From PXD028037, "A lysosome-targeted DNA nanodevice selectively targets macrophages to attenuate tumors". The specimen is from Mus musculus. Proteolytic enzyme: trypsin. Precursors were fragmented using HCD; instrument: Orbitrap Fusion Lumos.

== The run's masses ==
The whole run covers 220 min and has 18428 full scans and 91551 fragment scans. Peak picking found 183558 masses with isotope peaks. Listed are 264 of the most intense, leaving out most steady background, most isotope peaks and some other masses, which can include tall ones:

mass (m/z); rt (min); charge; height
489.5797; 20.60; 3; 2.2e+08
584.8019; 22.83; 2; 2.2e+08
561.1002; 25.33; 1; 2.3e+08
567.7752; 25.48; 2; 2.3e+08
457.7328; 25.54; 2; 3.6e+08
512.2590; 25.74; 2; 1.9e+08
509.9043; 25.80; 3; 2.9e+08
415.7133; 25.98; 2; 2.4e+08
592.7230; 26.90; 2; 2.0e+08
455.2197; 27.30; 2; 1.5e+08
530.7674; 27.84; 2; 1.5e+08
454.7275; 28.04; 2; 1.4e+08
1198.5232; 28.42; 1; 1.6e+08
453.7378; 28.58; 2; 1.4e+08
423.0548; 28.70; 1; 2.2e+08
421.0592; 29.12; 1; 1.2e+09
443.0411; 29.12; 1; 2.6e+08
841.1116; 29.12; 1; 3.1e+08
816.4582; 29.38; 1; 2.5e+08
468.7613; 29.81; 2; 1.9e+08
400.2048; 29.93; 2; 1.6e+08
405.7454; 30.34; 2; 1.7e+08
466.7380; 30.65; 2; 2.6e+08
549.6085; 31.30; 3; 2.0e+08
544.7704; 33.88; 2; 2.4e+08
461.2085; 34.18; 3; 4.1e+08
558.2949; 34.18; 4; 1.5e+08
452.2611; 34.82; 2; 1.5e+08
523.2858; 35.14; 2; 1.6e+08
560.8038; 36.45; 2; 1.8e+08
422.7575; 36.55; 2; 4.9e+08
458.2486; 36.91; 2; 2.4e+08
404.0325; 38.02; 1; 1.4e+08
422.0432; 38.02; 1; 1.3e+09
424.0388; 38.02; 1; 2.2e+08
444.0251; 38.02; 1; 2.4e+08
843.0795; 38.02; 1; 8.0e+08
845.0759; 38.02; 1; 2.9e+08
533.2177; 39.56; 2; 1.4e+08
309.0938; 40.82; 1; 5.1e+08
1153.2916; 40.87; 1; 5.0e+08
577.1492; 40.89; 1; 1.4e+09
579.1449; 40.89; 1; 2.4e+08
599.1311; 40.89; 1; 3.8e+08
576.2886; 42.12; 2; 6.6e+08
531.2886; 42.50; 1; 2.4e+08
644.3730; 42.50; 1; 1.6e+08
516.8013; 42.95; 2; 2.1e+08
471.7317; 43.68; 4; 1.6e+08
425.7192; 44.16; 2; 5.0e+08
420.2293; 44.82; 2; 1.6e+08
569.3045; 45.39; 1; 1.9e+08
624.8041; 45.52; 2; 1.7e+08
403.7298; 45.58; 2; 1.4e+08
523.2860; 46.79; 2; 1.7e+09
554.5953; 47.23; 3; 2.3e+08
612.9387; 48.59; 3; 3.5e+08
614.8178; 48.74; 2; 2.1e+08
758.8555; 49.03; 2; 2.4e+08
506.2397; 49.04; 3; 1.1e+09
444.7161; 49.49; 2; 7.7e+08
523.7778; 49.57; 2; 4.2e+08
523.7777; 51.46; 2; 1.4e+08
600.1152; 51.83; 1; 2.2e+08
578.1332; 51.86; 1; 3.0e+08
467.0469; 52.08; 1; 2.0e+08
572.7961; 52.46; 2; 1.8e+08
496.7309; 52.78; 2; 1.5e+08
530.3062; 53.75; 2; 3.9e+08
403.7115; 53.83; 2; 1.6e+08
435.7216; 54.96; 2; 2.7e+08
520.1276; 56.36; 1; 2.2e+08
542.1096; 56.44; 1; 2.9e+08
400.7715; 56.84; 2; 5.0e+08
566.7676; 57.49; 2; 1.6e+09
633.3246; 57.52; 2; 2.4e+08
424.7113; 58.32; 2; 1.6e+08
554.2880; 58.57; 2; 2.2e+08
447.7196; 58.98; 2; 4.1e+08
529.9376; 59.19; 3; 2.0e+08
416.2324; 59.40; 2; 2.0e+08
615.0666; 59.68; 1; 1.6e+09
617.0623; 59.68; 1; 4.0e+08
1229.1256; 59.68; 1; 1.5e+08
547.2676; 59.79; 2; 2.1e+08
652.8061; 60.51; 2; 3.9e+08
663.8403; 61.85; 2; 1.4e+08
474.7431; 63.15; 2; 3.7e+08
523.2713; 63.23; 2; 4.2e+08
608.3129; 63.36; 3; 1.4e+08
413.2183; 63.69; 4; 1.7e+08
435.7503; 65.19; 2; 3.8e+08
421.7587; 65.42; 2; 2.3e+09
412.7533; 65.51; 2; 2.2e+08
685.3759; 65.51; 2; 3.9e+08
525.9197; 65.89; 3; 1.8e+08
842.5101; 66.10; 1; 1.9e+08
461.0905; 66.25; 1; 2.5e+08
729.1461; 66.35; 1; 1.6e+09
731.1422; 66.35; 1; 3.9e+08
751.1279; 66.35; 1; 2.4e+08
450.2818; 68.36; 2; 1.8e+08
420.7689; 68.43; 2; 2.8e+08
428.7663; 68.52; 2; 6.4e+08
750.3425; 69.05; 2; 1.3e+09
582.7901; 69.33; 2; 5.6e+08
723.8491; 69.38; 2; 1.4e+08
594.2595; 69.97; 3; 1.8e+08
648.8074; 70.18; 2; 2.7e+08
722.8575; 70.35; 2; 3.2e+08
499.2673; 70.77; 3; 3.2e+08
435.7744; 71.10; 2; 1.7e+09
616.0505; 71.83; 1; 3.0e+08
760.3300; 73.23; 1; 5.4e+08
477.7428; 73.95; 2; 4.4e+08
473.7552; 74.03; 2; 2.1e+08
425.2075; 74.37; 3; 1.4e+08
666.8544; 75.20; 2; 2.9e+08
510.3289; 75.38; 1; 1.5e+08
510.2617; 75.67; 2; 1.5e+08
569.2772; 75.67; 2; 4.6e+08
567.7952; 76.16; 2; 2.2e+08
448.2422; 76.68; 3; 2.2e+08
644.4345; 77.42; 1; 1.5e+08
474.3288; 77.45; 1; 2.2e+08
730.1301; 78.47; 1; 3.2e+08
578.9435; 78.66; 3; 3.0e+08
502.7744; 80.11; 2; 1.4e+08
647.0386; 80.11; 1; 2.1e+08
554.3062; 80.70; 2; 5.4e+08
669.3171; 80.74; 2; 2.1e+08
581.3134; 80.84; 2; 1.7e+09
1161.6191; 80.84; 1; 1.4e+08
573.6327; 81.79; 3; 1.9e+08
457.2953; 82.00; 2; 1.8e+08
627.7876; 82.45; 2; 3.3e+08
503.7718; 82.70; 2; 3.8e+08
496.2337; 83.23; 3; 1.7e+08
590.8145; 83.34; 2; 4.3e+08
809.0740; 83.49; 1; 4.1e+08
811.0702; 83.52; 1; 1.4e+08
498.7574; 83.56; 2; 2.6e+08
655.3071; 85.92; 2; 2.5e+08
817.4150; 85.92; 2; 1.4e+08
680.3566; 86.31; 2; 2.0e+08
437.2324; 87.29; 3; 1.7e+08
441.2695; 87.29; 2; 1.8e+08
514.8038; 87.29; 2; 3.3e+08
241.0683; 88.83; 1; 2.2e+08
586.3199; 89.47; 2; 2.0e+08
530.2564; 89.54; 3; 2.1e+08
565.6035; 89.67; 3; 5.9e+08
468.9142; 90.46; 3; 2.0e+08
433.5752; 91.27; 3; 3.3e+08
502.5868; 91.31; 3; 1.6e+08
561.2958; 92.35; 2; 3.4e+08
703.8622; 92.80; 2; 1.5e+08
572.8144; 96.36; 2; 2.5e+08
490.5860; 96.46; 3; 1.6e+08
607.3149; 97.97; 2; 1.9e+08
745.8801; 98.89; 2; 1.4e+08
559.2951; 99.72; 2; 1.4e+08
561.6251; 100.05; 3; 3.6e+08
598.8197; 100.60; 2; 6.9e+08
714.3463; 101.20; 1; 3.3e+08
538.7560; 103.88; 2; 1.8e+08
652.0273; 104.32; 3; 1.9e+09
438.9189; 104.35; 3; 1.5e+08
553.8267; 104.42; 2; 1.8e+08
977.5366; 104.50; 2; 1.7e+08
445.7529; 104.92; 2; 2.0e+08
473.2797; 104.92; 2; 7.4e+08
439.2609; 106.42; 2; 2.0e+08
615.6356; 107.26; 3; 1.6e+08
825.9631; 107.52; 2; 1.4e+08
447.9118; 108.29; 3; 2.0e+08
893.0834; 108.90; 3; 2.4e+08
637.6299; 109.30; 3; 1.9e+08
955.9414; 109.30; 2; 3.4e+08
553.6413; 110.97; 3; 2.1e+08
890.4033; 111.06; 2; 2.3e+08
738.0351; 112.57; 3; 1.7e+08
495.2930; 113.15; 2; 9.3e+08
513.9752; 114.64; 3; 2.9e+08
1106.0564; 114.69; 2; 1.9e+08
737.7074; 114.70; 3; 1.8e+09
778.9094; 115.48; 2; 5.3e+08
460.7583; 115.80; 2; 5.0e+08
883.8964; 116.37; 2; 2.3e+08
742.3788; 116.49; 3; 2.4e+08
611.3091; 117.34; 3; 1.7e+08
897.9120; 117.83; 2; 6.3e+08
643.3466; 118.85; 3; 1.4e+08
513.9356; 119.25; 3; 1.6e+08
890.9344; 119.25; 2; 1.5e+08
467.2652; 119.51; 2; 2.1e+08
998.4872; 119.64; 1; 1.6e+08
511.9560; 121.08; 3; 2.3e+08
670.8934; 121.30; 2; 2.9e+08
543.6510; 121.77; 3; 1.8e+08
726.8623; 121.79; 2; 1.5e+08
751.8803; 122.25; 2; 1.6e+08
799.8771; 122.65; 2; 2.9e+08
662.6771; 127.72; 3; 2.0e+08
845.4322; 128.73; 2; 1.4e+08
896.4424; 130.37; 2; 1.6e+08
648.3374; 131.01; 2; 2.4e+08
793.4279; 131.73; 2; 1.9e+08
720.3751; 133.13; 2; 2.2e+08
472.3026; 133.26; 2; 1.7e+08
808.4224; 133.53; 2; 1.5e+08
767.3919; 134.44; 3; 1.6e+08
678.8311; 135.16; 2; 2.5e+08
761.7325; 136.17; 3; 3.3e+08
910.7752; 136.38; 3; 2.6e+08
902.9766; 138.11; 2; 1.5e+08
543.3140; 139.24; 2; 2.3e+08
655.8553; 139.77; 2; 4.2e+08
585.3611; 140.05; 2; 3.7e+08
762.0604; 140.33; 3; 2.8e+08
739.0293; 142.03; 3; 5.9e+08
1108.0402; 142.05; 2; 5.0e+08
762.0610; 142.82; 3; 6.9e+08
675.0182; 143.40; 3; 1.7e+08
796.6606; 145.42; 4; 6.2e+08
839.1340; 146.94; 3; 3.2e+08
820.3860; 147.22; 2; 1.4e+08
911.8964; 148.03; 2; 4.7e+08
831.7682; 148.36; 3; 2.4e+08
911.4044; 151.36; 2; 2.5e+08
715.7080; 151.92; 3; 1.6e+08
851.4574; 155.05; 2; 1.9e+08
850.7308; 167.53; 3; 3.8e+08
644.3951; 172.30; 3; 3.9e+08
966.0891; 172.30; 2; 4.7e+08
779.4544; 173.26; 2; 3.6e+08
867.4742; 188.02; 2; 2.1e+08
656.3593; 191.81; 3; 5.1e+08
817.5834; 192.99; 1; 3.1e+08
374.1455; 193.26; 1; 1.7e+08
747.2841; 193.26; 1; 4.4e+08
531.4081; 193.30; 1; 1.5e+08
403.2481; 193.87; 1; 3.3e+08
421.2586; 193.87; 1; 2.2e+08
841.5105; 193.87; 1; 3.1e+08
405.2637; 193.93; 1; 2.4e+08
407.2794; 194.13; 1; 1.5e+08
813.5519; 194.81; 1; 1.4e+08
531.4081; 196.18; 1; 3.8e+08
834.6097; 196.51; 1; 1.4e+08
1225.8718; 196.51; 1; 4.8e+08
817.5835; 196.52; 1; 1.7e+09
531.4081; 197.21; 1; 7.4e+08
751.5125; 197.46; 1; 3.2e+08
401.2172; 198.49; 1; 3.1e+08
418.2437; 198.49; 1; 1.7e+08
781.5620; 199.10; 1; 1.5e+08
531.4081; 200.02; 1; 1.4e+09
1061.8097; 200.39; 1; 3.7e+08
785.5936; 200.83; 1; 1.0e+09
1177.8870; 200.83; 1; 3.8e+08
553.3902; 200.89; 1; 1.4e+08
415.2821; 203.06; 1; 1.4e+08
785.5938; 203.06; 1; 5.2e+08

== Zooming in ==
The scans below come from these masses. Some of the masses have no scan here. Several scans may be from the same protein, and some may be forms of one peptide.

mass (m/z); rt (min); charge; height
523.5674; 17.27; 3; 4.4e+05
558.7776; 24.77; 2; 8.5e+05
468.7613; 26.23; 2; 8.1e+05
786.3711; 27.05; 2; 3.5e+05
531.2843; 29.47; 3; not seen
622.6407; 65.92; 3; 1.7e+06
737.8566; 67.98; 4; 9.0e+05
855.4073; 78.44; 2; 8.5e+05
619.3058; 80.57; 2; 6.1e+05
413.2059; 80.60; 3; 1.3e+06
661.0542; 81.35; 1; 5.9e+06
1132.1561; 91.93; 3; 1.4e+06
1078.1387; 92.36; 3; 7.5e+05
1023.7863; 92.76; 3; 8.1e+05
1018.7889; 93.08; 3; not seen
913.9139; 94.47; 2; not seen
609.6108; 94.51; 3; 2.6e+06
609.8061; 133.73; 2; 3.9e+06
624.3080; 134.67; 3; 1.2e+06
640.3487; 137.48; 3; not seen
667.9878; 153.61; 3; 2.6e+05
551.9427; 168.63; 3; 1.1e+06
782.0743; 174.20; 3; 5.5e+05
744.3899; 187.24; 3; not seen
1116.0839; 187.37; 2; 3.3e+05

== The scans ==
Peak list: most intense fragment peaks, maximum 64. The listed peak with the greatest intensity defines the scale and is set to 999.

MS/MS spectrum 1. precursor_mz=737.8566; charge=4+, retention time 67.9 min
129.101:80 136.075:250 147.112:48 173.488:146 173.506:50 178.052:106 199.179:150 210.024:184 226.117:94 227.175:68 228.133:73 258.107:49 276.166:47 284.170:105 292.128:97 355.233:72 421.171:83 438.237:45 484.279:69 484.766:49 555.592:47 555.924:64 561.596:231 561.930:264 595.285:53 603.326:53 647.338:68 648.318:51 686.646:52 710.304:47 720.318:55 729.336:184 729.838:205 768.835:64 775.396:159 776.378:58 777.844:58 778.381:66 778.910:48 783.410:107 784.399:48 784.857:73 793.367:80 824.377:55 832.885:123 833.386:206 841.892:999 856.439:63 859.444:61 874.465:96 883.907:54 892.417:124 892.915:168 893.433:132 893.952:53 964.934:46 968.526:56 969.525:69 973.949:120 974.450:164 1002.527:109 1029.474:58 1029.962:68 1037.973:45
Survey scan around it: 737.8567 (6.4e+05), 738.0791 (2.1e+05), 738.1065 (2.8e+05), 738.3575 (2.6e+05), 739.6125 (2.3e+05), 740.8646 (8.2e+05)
Leading candidate: ILQEYQVQYTPQGDSDDGKGNQTVHK
Conf.: 0.99
Not ruled out: none in contention
From: Glutaminase kidney isoform, mitochondrial (Gls, D3Z7P3)
Fragment ions: y16(2+) = 841.89 | y16(3+) isotope = 561.93 | imm(Y) = 136.08 | y16(3+) = 561.60 | y16-NH3(2+) = 833.39 | y14(2+) isotope = 729.84 | y14(2+) = 729.34 | y17(2+) isotope = 892.92 | y18(2+) isotope = 974.45 | b6 = 775.40 | a2 = 199.18 | y17(2+) = 892.42 | y16-H2O(2+) = 832.89 | y18(2+) = 973.95 | b8 = 1002.53 | y7 = 783.41 | y2 = 284.17 | internal YQ = 292.13 | b7 = 874.47 | internal PQ = 226.12 | internal QEY = 421.17 | y1-H2O = 129.10 | y15(2+) = 793.37 | y15-NH3(2+) = 784.86 | internal QV = 228.13 | b3 = 355.23 | b4 = 484.28 | b5 = 647.34 | b2 = 227.18 | y19-NH3(2+) = 1029.47 | y9 = 968.53 | y14-H2O(2+) = 720.32 | y17-NH3(2+) = 883.91 | y17(3+) = 595.29 | y9(2+) = 484.77 | internal QE = 258.11 | y1 = 147.11 | y18-H2O(2+) = 964.93 | y19(2+) = 1037.97

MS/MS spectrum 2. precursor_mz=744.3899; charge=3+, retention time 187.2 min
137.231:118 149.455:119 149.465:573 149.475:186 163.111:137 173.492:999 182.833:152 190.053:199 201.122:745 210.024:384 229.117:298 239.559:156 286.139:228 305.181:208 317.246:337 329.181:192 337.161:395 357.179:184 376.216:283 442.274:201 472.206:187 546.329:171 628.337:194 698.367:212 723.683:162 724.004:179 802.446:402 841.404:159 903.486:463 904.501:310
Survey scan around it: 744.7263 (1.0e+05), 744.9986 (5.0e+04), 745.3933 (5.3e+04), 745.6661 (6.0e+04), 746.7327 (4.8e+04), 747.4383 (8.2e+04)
Leading candidate: DLGADIIVDMATLTGAQGIATGK
Conf.: 0.90
Not ruled out: none in contention
From: Probable aminopeptidase NPEPL1 (Npepl1, Q6NSR8)
Fragment ions: a2 = 201.12 | y10 = 903.49 | y9 = 802.45 | b2 = 229.12 | y4 = 376.22 | b3 = 286.14 | b7 = 698.37 | y3 = 305.18 | y7-NH3(2+) = 329.18 | b5 = 472.21 | b4 = 357.18 | y6 = 546.33

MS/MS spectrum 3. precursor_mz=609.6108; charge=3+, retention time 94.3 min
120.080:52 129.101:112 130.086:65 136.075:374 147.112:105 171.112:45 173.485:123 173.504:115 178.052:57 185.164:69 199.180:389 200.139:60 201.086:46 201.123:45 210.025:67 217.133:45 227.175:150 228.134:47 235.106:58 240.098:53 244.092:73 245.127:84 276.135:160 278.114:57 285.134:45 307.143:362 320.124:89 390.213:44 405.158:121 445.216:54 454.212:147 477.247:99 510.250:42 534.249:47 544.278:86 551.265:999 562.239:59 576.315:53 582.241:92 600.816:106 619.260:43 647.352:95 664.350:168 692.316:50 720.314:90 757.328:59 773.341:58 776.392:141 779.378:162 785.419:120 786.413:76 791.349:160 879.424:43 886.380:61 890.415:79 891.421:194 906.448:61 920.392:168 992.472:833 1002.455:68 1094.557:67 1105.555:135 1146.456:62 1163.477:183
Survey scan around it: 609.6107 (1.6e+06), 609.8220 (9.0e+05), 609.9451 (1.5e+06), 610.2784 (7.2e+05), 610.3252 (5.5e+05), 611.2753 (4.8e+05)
Leading candidate: YNFHGTAEQDLPFC[+57.0215]K
Conf.: 0.99
Not ruled out: none in contention
From: Tyrosine-protein kinase CSK (Csk, P41241)
Fragment ions: y4 = 551.27 | imm(Y) = 136.08 | y2 = 307.14 | b10 = 1163.48 | y5 = 664.35 | b8 = 920.39 | y6 = 779.38 | y4(2+) = 276.14 | b7 = 791.35 | y3 = 454.21 | internal PFC[+57.0215] = 405.16 | y1-H2O = 129.10 | y1 = 147.11 | b10(2+) = 582.24 | b6 = 720.31 | internal PF = 245.13 | y7-NH3 = 890.42 | internal QD = 244.09 | y1-NH3 = 130.09 | b10-NH3 = 1146.46 | b4 = 562.24 | b7-H2O = 773.34 | b2 = 278.11 | y7-H2O(2+) = 445.22 | imm(F) = 120.08 | a6 = 692.32 | a4 = 534.25 | internal AE = 201.09 | internal PF-CO = 217.13 | internal FH = 285.13 | b5 = 619.26
Probable co-eluting peptide: ILTDEAVSGWK (2+), giving b2 = 227.18 | y3 = 390.21 | y4 = 477.25 | y5 = 576.32 | y6 = 647.35 | y7 = 776.39 | y8 = 891.42 | y9 = 992.47 | y10 = 1105.56

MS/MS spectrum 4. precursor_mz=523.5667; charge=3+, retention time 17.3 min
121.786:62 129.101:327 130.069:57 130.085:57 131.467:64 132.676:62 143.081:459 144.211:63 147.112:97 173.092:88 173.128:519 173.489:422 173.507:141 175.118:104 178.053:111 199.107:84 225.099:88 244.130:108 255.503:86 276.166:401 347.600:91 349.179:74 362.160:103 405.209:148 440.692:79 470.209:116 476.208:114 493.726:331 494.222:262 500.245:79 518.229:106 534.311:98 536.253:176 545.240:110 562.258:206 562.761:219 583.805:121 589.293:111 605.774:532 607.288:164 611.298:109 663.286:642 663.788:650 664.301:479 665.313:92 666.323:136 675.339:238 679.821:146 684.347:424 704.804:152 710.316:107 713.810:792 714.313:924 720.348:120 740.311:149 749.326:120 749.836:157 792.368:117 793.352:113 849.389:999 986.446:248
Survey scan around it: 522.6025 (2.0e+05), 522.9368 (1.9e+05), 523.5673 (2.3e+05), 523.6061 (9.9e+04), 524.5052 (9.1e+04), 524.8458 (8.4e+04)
Leading candidate: AATN[+0.9840]SHHGGAGAMETR
Conf.: 0.99
Not ruled out: none in contention
From: Bcl2-associated agonist of cell death (Bad, Q61337)
Fragment ions: y9 = 849.39 | y14(2+) isotope = 714.31 | y14(2+) = 713.81 | y13(2+) isotope = 663.79 | y13(2+) = 663.29 | y12(2+) = 605.77 | y6 = 664.30 | b2 = 143.08 | y2 = 276.17 | y10(2+) = 493.73 | y10 = 986.45 | y11(2+) isotope = 562.76 | y11(2+) = 562.26 | y4 = 536.25 | y5 = 607.29 | y14-H2O(2+) = 704.80 | y3 = 405.21 | y15(2+) = 749.33 | y8 = 792.37 | y14(3+) = 476.21 | b3 = 244.13 | y1 = 175.12 | internal SHH = 362.16 | internal SH = 225.10 | internal AT = 173.09

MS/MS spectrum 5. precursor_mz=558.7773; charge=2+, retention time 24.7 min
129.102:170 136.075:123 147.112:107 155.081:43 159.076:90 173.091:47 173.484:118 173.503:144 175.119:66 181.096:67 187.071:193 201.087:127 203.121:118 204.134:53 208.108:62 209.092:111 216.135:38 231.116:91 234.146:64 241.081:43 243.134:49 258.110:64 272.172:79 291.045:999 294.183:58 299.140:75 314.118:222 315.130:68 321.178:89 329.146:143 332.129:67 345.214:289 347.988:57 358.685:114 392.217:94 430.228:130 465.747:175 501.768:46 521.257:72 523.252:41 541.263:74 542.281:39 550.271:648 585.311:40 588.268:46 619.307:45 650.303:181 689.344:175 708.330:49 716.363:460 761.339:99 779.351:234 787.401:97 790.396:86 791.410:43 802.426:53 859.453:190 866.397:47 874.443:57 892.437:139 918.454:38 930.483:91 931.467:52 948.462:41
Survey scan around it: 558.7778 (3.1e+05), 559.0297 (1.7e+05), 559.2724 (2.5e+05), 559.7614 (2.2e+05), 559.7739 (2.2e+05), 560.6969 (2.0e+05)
Leading candidate: DAAGLEC[+57.0215]KPR
Conf.: 0.99
Not ruled out: none in contention
From: Serrate RNA effector molecule homolog (Srrt, Q99MR6)
Fragment ions: p-NH3(2+) = 550.27 | b2 = 187.07 | y7 = 859.45 | y8(2+) = 465.75 | y5 = 689.34 | y7(2+) = 430.23 | y8 = 930.48 | a2 = 159.08 | y2 = 272.17 | b4 = 315.13 | y1 = 175.12 | b3 = 258.11 | y6 = 802.43

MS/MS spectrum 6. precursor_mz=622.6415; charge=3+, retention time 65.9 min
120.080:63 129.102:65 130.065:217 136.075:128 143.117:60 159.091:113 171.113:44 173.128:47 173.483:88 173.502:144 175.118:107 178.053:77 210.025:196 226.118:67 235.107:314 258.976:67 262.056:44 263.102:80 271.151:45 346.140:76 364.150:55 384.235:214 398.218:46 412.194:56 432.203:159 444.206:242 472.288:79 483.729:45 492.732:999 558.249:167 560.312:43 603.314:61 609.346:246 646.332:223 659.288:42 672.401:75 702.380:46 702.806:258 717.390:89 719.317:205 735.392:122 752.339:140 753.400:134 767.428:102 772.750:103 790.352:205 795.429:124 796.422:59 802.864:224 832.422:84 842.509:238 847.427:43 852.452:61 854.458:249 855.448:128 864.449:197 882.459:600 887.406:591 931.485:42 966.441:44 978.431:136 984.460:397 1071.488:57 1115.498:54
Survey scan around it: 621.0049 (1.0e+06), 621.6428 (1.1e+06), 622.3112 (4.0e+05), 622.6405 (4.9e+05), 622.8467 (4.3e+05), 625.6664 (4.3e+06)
Leading candidate: RVQPQWSPPAGTEPC[+57.0215]R
Conf.: 0.99
Not ruled out: none in contention
From: Cysteine--tRNA ligase, cytoplasmic (Cars1, Q9ER72)
Fragment ions: y9(2+) = 492.73 | b7 = 882.46 | y8 = 887.41 | y9 = 984.46 | b5 = 609.35 | y8(2+) = 444.21 | b3 = 384.24 | y6 = 719.32 | y7 = 790.35 | b7-H2O = 864.45 | y3 = 432.20 | b6 = 795.43 | imm(W) = 159.09 | y1 = 175.12 | a6 = 767.43 | internal QP = 226.12 | b2-NH3(2+) = 120.08 | y10 = 1071.49 | b6(2+) = 398.22 | y9-H2O(2+) = 483.73 | y9-H2O = 966.44

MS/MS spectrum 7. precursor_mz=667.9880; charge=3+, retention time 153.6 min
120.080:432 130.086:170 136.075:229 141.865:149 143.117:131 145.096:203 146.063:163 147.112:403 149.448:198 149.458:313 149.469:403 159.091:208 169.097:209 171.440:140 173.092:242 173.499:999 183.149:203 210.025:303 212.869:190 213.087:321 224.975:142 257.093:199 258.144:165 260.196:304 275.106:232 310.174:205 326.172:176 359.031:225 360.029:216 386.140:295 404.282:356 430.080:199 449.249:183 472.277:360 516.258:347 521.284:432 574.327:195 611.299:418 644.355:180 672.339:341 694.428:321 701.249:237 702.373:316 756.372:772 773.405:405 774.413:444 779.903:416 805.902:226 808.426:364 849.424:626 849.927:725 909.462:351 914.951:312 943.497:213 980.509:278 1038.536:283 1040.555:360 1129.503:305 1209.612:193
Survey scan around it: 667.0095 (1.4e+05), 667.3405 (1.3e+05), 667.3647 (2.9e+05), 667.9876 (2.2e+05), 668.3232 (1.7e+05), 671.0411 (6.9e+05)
Leading candidate: [+42.0106]-MTEWEAATPAVAETPDIK
Conf.: 0.99
Not ruled out: none in contention
From: Small ribosomal subunit protein uS7 (Rps5, P97461)
Fragment ions: y7-NH3 = 756.37 | y7 = 773.41 | y1 = 147.11 | y4 = 472.28 | y10 = 1040.56 | y6 = 702.37 | y17(2+) = 914.95 | y2 = 260.20 | b3-H2O = 386.14 | b5-H2O = 701.25 | b2 = 275.11 | y9 = 943.50 | imm(W) = 159.09 | b2-H2O = 257.09 | internal PDI = 326.17 | y1-NH3 = 130.09 | a1 = 146.06

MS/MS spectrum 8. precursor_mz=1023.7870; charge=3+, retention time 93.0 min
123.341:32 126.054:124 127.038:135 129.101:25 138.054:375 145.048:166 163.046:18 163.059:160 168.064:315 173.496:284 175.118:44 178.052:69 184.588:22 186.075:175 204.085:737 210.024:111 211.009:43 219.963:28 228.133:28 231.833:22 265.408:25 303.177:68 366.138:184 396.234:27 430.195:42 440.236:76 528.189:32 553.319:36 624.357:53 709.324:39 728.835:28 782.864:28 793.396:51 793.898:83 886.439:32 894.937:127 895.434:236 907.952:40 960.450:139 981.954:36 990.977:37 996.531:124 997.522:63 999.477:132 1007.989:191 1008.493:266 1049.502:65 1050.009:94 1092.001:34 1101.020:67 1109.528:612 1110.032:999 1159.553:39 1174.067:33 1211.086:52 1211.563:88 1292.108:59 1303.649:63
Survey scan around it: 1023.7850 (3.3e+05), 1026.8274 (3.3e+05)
Leading candidate: SDLNPAN[+1054.3700]GSYPFQALHQR
Conf.: 0.90
Not ruled out: none in contention
From: Putative phospholipase B-like 2 (Plbd2, Q3TCN2)
Fragment ions: Y1(2+) isotope = 1110.03 | HexNAc = 204.09 | Y1(2+) = 1109.53 | HexNAc fragment = 138.05 | HexNAc-2H2O = 168.06 | Y0(2+) isotope = 1008.49 | Y0(2+) = 1007.99 | HexHexNAc = 366.14 | HexNAc-H2O = 186.08 | y8 = 996.53 | y14(2+) isotope = 793.90 | y3 = 440.24 | y2 = 303.18 | y11 = 1303.65 | y5 = 624.36 | y14(2+) = 793.40 | y1 = 175.12 | b4 = 430.20 | y4 = 553.32 | Hex2HexNAc = 528.19 | internal LN = 228.13

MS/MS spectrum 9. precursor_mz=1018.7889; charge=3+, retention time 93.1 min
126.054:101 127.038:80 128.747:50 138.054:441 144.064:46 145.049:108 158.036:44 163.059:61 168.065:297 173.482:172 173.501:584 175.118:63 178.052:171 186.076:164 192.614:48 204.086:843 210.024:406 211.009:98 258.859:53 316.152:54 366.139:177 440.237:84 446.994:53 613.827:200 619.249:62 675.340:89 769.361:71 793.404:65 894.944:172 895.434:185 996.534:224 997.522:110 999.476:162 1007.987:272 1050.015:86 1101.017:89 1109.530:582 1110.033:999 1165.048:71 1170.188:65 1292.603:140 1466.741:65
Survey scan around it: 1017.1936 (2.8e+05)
Leading candidate: SDLNPANGSYPFQALHQR plus an N-glycan near 1038 Da; its composition is open, taking the precursor as the M+1 isotope peak
Conf.: 0.90
Not ruled out: none in contention
From: Putative phospholipase B-like 2 (Plbd2, Q3TCN2)
Fragment ions: Y1(2+) isotope = 1110.03 | HexNAc = 204.09 | Y1(2+) = 1109.53 | HexNAc fragment = 138.05 | HexNAc-2H2O = 168.07 | Y0(2+) = 1007.99 | y8 = 996.53 | HexHexNAc = 366.14 | HexNAc-H2O = 186.08 | y3 = 440.24 | b8 = 769.36 | y14(2+) = 793.40 | y1 = 175.12 | b3 = 316.15 | HexNAc fragment = 144.06

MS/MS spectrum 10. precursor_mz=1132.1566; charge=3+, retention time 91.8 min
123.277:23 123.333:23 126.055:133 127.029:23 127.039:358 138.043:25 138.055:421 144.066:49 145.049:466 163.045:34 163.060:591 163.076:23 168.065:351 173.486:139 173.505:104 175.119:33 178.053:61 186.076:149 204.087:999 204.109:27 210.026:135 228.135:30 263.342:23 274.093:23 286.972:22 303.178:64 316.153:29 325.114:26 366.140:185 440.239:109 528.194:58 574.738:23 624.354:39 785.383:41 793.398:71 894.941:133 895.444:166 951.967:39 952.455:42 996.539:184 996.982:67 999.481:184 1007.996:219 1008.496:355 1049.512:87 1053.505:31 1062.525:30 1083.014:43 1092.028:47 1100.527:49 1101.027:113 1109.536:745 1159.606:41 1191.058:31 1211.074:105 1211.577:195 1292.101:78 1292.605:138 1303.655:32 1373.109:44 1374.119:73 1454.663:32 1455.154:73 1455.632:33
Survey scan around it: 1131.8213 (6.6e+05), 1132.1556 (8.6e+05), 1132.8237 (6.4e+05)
Leading candidate: SDLNPAN[+1378.4757]GSYPFQALHQR picked at isotope +1
Conf.: 0.90
Not ruled out: none in contention
From: Putative phospholipase B-like 2 (Plbd2, Q3TCN2)
Fragment ions: HexNAc = 204.09 | Y1(2+) = 1109.54 | HexNAc fragment = 138.06 | Y0(2+) isotope = 1008.50 | HexNAc-2H2O = 168.07 | Y0(2+) = 1008.00 | Y2(2+) isotope = 1211.58 | HexHexNAc = 366.14 | y8 = 996.54 | HexNAc-H2O = 186.08 | Y3(2+) isotope = 1292.61 | y3 = 440.24 | Y2(2+) = 1211.07 | Y3(2+) = 1292.10 | y14(2+) = 793.40 | y2 = 303.18 | Hex2HexNAc = 528.19 | HexNAc fragment = 144.07 | Y4(2+) = 1373.11 | y9 = 1159.61 | y5 = 624.35 | y1 = 175.12 | y11 = 1303.66 | internal LN = 228.14 | b3 = 316.15

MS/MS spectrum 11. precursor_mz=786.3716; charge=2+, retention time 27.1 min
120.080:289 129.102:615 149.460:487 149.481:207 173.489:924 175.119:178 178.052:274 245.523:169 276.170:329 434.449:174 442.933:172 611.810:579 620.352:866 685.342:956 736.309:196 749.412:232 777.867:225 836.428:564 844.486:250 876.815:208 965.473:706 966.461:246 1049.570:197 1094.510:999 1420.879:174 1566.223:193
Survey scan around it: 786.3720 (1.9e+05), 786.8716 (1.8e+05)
Leading candidate: SDFKEESEPGYKR
Conf.: 0.99
Not ruled out: none in contention
From: Glutamine--tRNA ligase (Qars1, Q8BML9)
Fragment ions: y9 = 1094.51 | y11(2+) = 685.34 | y5 = 620.35 | y8 = 965.47 | y10(2+) = 611.81 | y7 = 836.43 | internal FK = 276.17 | imm(F) = 120.08 | p-NH3(2+) = 777.87 | b6 = 736.31 | y1 = 175.12

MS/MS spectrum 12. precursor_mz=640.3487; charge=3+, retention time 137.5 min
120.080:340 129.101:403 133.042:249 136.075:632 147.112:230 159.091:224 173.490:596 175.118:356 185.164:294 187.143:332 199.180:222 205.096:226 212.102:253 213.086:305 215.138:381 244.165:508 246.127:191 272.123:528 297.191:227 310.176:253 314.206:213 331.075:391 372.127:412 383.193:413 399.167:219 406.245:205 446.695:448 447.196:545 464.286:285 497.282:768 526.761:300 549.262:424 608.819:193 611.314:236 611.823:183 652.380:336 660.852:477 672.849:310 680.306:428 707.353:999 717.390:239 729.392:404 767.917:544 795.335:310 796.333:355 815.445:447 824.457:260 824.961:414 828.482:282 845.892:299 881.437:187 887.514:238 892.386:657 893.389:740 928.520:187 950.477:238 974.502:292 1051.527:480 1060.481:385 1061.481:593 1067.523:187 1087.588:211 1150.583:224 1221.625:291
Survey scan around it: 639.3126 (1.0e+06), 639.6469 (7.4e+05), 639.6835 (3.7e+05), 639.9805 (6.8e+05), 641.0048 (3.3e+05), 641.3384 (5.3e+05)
Leading candidate: GDVLTIVAVTKDPNWYK
Conf.: 0.99
Not ruled out: none in contention
From: Tyrosine-protein kinase CSK (Csk, P41241)
Fragment ions: y5 = 707.35 | imm(Y) = 136.08 | y13(2+) = 767.92 | b3 = 272.12 | y8 = 1051.53 | y11(2+) = 660.85 | y14-H2O(2+) = 815.45 | y14(2+) isotope = 824.96 | y1-H2O = 129.10 | y10 = 1221.63 | y14(2+) = 824.46 | y2 = 310.18 | y12(2+) = 717.39 | y7 = 950.48 | y10(2+) = 611.31 | y1 = 147.11 | y9 = 1150.58 | imm(W) = 159.09 | internal VLT = 314.21

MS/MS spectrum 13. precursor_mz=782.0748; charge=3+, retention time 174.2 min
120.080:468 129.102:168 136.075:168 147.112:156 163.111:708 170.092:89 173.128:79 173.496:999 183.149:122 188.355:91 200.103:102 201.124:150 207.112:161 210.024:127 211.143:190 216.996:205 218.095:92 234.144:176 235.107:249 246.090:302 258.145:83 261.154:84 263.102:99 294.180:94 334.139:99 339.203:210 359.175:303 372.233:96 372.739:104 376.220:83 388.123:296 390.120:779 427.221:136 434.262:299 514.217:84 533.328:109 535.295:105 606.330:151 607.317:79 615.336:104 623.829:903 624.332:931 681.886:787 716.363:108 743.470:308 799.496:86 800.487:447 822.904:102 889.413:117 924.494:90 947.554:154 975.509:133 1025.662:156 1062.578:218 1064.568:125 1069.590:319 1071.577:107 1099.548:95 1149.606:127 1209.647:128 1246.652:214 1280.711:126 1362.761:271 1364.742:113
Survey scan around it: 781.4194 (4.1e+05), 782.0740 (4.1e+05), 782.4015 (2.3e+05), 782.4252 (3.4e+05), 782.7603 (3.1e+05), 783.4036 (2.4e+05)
Leading candidate: AYTASLGETAVAFDFGPLVTVSK
Conf.: 0.99
Not ruled out: none in contention
From: Nuclear pore complex protein Nup88 (Nup88, Q8CEC0)
Fragment ions: imm(F) = 120.08 | y8 = 800.49 | y7 = 743.47 | y4 = 434.26 | b2 = 235.11 | y10 = 1062.58 | y2 = 234.14 | y1-H2O = 129.10 | imm(Y) = 136.08 | a2 = 207.11 | y1 = 147.11 | y9 = 947.55 | y11 = 1209.65 | y5 = 533.33 | internal AFD = 334.14 | y7(2+) = 372.23 | internal SLG = 258.15

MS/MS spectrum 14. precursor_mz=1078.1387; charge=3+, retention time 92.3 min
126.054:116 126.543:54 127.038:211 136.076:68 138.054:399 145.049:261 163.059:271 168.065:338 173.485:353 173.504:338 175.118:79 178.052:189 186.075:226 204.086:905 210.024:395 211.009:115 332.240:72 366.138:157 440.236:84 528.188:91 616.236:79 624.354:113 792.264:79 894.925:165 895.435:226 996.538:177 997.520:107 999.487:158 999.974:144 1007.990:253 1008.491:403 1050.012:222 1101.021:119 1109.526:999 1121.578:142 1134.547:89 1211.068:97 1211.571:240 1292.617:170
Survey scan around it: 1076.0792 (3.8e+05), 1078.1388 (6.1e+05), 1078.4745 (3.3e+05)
Leading candidate: SDLNPAN[+1216.4229]GSYPFQALHQR picked at isotope +1
Conf.: 0.90
Not ruled out: none in contention
From: Putative phospholipase B-like 2 (Plbd2, Q3TCN2)
Fragment ions: Y1(2+) = 1109.53 | HexNAc = 204.09 | Y0(2+) isotope = 1008.49 | HexNAc fragment = 138.05 | HexNAc-2H2O = 168.07 | Y0(2+) = 1007.99 | Y2(2+) isotope = 1211.57 | HexNAc-H2O = 186.08 | y8 = 996.54 | HexHexNAc = 366.14 | y5 = 624.35 | Y2(2+) = 1211.07 | Hex2HexNAc = 528.19 | y3 = 440.24 | y1 = 175.12 | imm(Y) = 136.08

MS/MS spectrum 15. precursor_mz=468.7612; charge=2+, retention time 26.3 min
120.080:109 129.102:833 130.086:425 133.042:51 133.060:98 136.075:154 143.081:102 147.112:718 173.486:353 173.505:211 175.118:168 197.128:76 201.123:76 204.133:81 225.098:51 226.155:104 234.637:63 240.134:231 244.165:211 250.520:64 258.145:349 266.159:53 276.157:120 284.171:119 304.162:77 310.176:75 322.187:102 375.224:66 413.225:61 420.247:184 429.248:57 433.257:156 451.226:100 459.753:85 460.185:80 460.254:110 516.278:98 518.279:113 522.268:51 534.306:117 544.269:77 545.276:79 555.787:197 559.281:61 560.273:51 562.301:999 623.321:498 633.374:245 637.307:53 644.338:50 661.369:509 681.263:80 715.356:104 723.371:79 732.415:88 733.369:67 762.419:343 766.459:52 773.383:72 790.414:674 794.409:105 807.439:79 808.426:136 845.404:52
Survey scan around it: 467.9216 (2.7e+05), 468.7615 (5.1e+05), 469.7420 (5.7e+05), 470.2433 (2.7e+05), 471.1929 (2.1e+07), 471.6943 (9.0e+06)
Leading candidate: RIYEVEK
Conf.: 0.95
Not ruled out: none in contention
From: Large ribosomal subunit protein uL1m (Mrpl1, Q99N96)
Fragment ions: b4 = 562.30 | y1-H2O = 129.10 | y1 = 147.11 | b6 = 790.41 | b5 = 661.37 | y1-NH3 = 130.09 | y2-H2O = 258.15 | a6 = 762.42 | a5 = 633.37 | b3 = 433.26 | imm(Y) = 136.08 | y2 = 276.16 | a4 = 534.31 | p-NH3(2+) = 460.25 | b5-H2O(2+) = 322.19 | p-H2O(2+) = 459.75 | b4-NH3 = 545.28 | b6-NH3 = 773.38 | y3 = 375.22 | b5-NH3 = 644.34

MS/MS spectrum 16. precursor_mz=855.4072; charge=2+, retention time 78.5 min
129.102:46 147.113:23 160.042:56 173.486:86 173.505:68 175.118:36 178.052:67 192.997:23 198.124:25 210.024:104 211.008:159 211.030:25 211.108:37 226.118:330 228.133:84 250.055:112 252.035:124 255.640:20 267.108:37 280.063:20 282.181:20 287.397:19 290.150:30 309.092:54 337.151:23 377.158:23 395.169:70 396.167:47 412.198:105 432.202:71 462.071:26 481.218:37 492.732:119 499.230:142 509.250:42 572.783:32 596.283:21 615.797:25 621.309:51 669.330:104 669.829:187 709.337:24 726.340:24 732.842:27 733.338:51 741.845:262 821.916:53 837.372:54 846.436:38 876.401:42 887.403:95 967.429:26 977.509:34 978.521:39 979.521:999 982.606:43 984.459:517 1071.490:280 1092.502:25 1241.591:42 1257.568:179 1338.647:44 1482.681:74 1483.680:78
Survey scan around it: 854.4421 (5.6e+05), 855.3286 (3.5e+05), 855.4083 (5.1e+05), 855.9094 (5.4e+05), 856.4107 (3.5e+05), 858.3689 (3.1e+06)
Relative to scan 6, this peptide measures about 156.10 Da lighter. Shared peaks include that scan's y1, y3, y8, y9, y9(2+) and y10. Shifted by that mass: scan 6's b3 to 228.13 (b2 here).
Leading candidate: VQPQWSPPAGTEPC[+57.0215]R
Conf.: 0.99
Not ruled out: none in contention
From: Cysteine--tRNA ligase, cytoplasmic (Cars1, Q9ER72)
Fragment ions: y9 = 984.46 | internal PAG = 226.12 | y10 = 1071.49 | y13(2+) = 741.85 | y11 = 1257.57 | internal PQWS = 499.23 | y9(2+) = 492.73 | internal PQW = 412.20 | y8 = 887.40 | b2 = 228.13 | y13 isotope = 1483.68 | y13 = 1482.68 | y3 = 432.20 | b5-H2O = 621.31 | y13-NH3(2+) = 733.34 | b2-NH3 = 211.11 | y1 = 175.12 | y13-H2O(2+) = 732.84 | y9-NH3 = 967.43 | b6-NH3 = 709.34 | internal PQWSP = 596.28

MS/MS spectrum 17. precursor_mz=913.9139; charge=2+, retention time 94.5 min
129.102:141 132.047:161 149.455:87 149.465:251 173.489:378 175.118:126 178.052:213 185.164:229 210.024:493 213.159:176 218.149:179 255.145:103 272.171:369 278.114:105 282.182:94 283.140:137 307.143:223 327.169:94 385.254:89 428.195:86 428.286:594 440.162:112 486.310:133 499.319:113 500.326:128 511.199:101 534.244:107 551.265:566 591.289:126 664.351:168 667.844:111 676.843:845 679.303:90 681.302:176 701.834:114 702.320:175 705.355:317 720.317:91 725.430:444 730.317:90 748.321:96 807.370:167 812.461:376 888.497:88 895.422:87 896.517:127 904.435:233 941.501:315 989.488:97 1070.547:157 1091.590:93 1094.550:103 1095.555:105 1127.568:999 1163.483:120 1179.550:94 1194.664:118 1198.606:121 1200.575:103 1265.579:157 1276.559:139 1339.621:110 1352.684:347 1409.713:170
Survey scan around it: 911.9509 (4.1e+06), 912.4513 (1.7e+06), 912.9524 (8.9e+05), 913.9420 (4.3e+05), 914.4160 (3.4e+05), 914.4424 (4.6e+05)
The same neutral mass as scan 3, in a different charge state and at about the same time. The peaks in common include that scan's b2, b6, b10, y2, y4 and y5.
Leading candidate: YNFHGTAEQDLPFC[+57.0215]K
Conf.: 0.90
Not ruled out: none in contention
From: Tyrosine-protein kinase CSK (Csk, P41241)
Fragment ions: y4 = 551.27 | y2 = 307.14 | y5 = 664.35 | y11 = 1265.58 | y1-H2O = 129.10 | b11 = 1276.56 | b10 = 1163.48 | y12(2+) = 701.83 | y4-NH3 = 534.24 | b2 = 278.11 | b6 = 720.32

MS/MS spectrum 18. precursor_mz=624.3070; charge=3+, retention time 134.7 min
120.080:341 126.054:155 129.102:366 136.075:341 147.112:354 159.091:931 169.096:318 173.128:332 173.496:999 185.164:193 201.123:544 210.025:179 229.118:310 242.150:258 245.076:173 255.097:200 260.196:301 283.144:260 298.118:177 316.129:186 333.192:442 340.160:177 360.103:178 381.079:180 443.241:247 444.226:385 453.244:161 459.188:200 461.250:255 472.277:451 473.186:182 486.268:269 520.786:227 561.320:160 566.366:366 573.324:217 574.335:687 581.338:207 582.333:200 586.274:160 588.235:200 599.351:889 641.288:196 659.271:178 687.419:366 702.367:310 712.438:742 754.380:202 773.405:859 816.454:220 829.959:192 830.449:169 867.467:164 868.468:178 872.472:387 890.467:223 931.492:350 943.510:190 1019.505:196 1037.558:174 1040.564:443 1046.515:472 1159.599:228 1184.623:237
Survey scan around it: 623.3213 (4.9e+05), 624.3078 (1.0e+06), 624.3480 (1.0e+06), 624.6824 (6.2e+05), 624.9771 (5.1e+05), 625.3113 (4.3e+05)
Relative to scan 7, the neutral mass is about 131.04 Da lighter. The peaks in common include scan 7's y1, y2, y4, y6, y7, y9 and y10.
Leading candidate: [+42.0106]-TEWEAATPAVAETPDIK
Conf.: 0.99
Not ruled out: none in contention
From: Small ribosomal subunit protein uS7 (Rps5, P97461)
Fragment ions: imm(W) = 159.09 | y7 = 773.41 | y4 = 472.28 | y10 = 1040.56 | y8 = 872.47 | y1-H2O = 129.10 | y1 = 147.11 | y6 = 702.37 | y2 = 260.20 | internal AVA = 242.15 | y10(2+) = 520.79 | y5 = 573.32 | b4 = 588.24 | b2-H2O = 255.10 | b3 = 459.19 | y9 = 943.51 | b5 = 659.27
Probable co-eluting peptide: KQQTIILDDELIQWK (3+), giving y2 = 333.19 | y3 = 461.25 | b4 = 486.27 | y4 = 574.34 | b5 = 599.35 | y5 = 687.42 | b6 = 712.44 | y7 = 931.49 | y8 = 1046.52 | y9 = 1159.60 | b10 = 1184.62

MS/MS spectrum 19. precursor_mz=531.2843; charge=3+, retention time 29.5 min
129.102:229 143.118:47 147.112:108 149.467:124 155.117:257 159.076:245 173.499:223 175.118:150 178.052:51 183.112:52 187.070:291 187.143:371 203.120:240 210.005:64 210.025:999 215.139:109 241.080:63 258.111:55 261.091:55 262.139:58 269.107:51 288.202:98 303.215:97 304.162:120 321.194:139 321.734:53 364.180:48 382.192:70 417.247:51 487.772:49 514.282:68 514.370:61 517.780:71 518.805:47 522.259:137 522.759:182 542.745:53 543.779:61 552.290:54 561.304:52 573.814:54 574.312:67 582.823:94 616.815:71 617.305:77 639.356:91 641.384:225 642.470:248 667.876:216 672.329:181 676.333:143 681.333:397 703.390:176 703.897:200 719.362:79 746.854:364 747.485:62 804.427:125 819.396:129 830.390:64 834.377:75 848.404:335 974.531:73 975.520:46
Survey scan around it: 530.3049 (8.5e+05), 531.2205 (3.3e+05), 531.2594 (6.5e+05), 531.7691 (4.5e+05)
Against scan 5, this peptide measures about 475.29 Da heavier. The peaks in common include scan 5's b2 and b3. Moved by the same mass, divided by the ion's charge: scan 5's y7(2+) to 667.88 (y11(2+) here), y8(2+) to 703.39 (y12(2+) here).
Leading candidate: DAAGLEC[+57.0215]KPRPLHK
Conf.: 0.90
Not ruled out: none in contention
From: Serrate RNA effector molecule homolog (Srrt, Q99MR6)
Fragment ions: b2 = 187.07 | a2 = 159.08 | y1-H2O = 129.10 | y11(2+) = 667.88 | y12(2+) isotope = 703.90 | y12(2+) = 703.39 | y1 = 147.11 | y9(2+) = 582.82 | y10(2+) = 639.36 | y9-NH3(2+) = 574.31 | b3 = 258.11 | y9-H2O(2+) = 573.81

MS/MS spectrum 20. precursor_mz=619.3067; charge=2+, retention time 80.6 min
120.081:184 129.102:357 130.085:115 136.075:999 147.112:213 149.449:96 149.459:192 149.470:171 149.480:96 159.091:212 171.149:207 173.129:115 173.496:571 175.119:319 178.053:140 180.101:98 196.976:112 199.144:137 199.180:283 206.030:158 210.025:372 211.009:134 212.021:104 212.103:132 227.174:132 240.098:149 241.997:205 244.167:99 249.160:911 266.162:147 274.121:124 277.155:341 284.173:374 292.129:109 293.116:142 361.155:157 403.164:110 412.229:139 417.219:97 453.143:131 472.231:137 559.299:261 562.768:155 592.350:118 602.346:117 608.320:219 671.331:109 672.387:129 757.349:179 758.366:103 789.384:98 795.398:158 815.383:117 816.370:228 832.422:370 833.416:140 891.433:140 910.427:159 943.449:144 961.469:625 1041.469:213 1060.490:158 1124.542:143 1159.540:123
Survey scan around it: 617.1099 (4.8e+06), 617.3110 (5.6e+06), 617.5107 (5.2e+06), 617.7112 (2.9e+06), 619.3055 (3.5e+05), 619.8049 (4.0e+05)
Leading candidate: LYEC[+57.0215]LFQHK
Conf.: 0.99
Not ruled out: none in contention
From: Glutamine--tRNA ligase (Qars1, Q8BML9)
Fragment ions: imm(Y) = 136.08 | a2 = 249.16 | y7 = 961.47 | y2 = 284.17 | y6 = 832.42 | y1-H2O = 129.10 | b2 = 277.16 | y4 = 559.30 | y1 = 147.11 | imm(F) = 120.08 | y8(2+) = 562.77 | y2-H2O = 266.16 | y7-H2O = 943.45 | y8 = 1124.54 | internal YE = 293.12 | y3 = 412.23 | y7-H2O(2+) = 472.23 | internal YEC[+57.0215] = 453.14 | y5 = 672.39 | internal C[+57.0215]L = 274.12 | y6-NH3 = 815.38 | y1-NH3 = 130.09 | internal EC[+57.0215]L = 403.16

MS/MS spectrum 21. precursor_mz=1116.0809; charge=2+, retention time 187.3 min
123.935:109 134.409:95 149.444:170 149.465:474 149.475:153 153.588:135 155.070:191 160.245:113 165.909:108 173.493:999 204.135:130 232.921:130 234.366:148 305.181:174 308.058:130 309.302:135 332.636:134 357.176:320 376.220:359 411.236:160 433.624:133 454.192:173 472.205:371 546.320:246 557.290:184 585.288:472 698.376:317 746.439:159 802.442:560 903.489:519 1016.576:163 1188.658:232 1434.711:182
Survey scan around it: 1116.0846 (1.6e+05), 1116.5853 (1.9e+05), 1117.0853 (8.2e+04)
Same neutral mass as scan 2, at another charge and at about the same time. The peaks in common include scan 2's b4, b5, b7, y3, y4, y6, y9 and y10.
Leading candidate: DLGADIIVDMATLTGAQGIATGK
Conf.: 0.99
Not ruled out: none in contention
From: Probable aminopeptidase NPEPL1 (Npepl1, Q6NSR8)
Fragment ions: y9 = 802.44 | y10 = 903.49 | b6 = 585.29 | b5 = 472.21 | y4 = 376.22 | b4 = 357.18 | b7 = 698.38 | y6 = 546.32 | y13 = 1188.66 | a6 = 557.29 | y15 = 1434.71 | y3 = 305.18 | b5-H2O = 454.19 | y11 = 1016.58 | y2 = 204.14

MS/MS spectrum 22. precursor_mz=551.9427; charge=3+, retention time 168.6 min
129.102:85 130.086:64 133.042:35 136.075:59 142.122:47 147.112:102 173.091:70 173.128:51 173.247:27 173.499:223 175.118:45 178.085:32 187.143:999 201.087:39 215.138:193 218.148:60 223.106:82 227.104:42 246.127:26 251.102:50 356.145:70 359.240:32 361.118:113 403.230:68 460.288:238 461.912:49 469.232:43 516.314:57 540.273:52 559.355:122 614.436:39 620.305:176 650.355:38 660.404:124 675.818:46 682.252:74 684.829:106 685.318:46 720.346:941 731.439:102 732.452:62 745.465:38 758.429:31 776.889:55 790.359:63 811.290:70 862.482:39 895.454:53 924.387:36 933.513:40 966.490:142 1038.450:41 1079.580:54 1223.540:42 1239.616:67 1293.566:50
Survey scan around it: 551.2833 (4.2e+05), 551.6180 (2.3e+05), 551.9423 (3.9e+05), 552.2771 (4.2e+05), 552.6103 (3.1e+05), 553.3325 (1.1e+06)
Leading candidate: TIAEC[+57.0215]LADELINAAK and a sodium ion in place of a proton (+21.982 Da), position not fixed by the fragments
Conf.: 0.90
Not ruled out: none in contention
From: Small ribosomal subunit protein uS7 (Rps5, P97461)
Fragment ions: a2 = 187.14 | y13(2+) = 720.35 | b2 = 215.14 | y11(2+) = 620.31 | y9 = 966.49 | internal AEC[+57.0215] = 361.12 | y12(2+) = 684.83 | y1 = 147.11 | y1-H2O = 129.10 | internal AE-CO = 173.09 | y4 = 403.23 | y11 = 1239.62 | y1-NH3 = 130.09 | y2 = 218.15 | y5 = 516.31 | y14(2+) = 776.89 | y10 = 1079.58 | y8 = 895.45 | y12-H2O(2+) = 675.82 | internal AE = 201.09 | imm(C(cam)) = 133.04 | y7 = 758.43

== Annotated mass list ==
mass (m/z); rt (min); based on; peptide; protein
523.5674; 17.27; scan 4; AATN[+0.9840]SHHGGAGAMETR; Bad
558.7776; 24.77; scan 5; DAAGLEC[+57.0215]KPR; Srrt
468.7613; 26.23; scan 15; RIYEVEK; Mrpl1
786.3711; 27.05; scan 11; SDFKEESEPGYKR; Qars1
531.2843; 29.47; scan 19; DAAGLEC[+57.0215]KPRPLHK; Srrt
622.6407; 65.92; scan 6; RVQPQWSPPAGTEPC[+57.0215]R; Cars1
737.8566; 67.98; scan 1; ILQEYQVQYTPQGDSDDGKGNQTVHK; Gls
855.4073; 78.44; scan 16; VQPQWSPPAGTEPC[+57.0215]R; Cars1
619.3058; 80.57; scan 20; LYEC[+57.0215]LFQHK; Qars1
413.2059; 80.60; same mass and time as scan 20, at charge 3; LYEC[+57.0215]LFQHK; Qars1
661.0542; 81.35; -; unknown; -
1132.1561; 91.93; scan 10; SDLNPAN[+1378.4757]GSYPFQALHQR picked at isotope +1; Plbd2
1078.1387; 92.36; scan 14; SDLNPAN[+1216.4229]GSYPFQALHQR picked at isotope +1; Plbd2
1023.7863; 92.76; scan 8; SDLNPAN[+1054.3700]GSYPFQALHQR; Plbd2
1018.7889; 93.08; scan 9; SDLNPANGSYPFQALHQR, glycosylated (about 1038 Da of glycan, composition uncertain), taking the precursor as the M+1 isotope peak; Plbd2
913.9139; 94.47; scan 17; YNFHGTAEQDLPFC[+57.0215]K; Csk
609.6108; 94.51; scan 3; YNFHGTAEQDLPFC[+57.0215]K; Csk
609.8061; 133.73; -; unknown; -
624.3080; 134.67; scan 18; [+42.0106]-TEWEAATPAVAETPDIK; Rps5
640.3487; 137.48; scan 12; GDVLTIVAVTKDPNWYK; Csk
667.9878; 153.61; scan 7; [+42.0106]-MTEWEAATPAVAETPDIK; Rps5
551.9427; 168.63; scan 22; TIAEC[+57.0215]LADELINAAK + a sodium ion in place of a proton (+21.982 Da) (site open); Rps5
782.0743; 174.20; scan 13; AYTASLGETAVAFDFGPLVTVSK; Nup88
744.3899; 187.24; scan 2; DLGADIIVDMATLTGAQGIATGK; Npepl1
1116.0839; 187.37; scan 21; DLGADIIVDMATLTGAQGIATGK; Npepl1

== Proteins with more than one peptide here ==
- Scans 3, 12 and 17: 2 peptides of Tyrosine-protein kinase CSK (Csk, P41241). These scans cover residues 18-49 of its 450 residues.
- Scans 5 and 19: 2 peptides of Serrate RNA effector molecule homolog (Srrt, Q99MR6). These scans cover residues 405-418 of its 875 residues.
- Scans 6 and 16: 2 peptides of Cysteine--tRNA ligase, cytoplasmic (Cars1, Q9ER72). These scans cover residues 96-111 of its 831 residues.
- Scans 7, 18 and 22: 3 peptides of Small ribosomal subunit protein uS7 (Rps5, P97461). These scans cover residues 1-18 and 168-182 of its 204 residues.
- Scans 11 and 20: 2 peptides of Glutamine--tRNA ligase (Qars1, Q8BML9). These scans cover residues 617-629 and 691-699 of its 775 residues.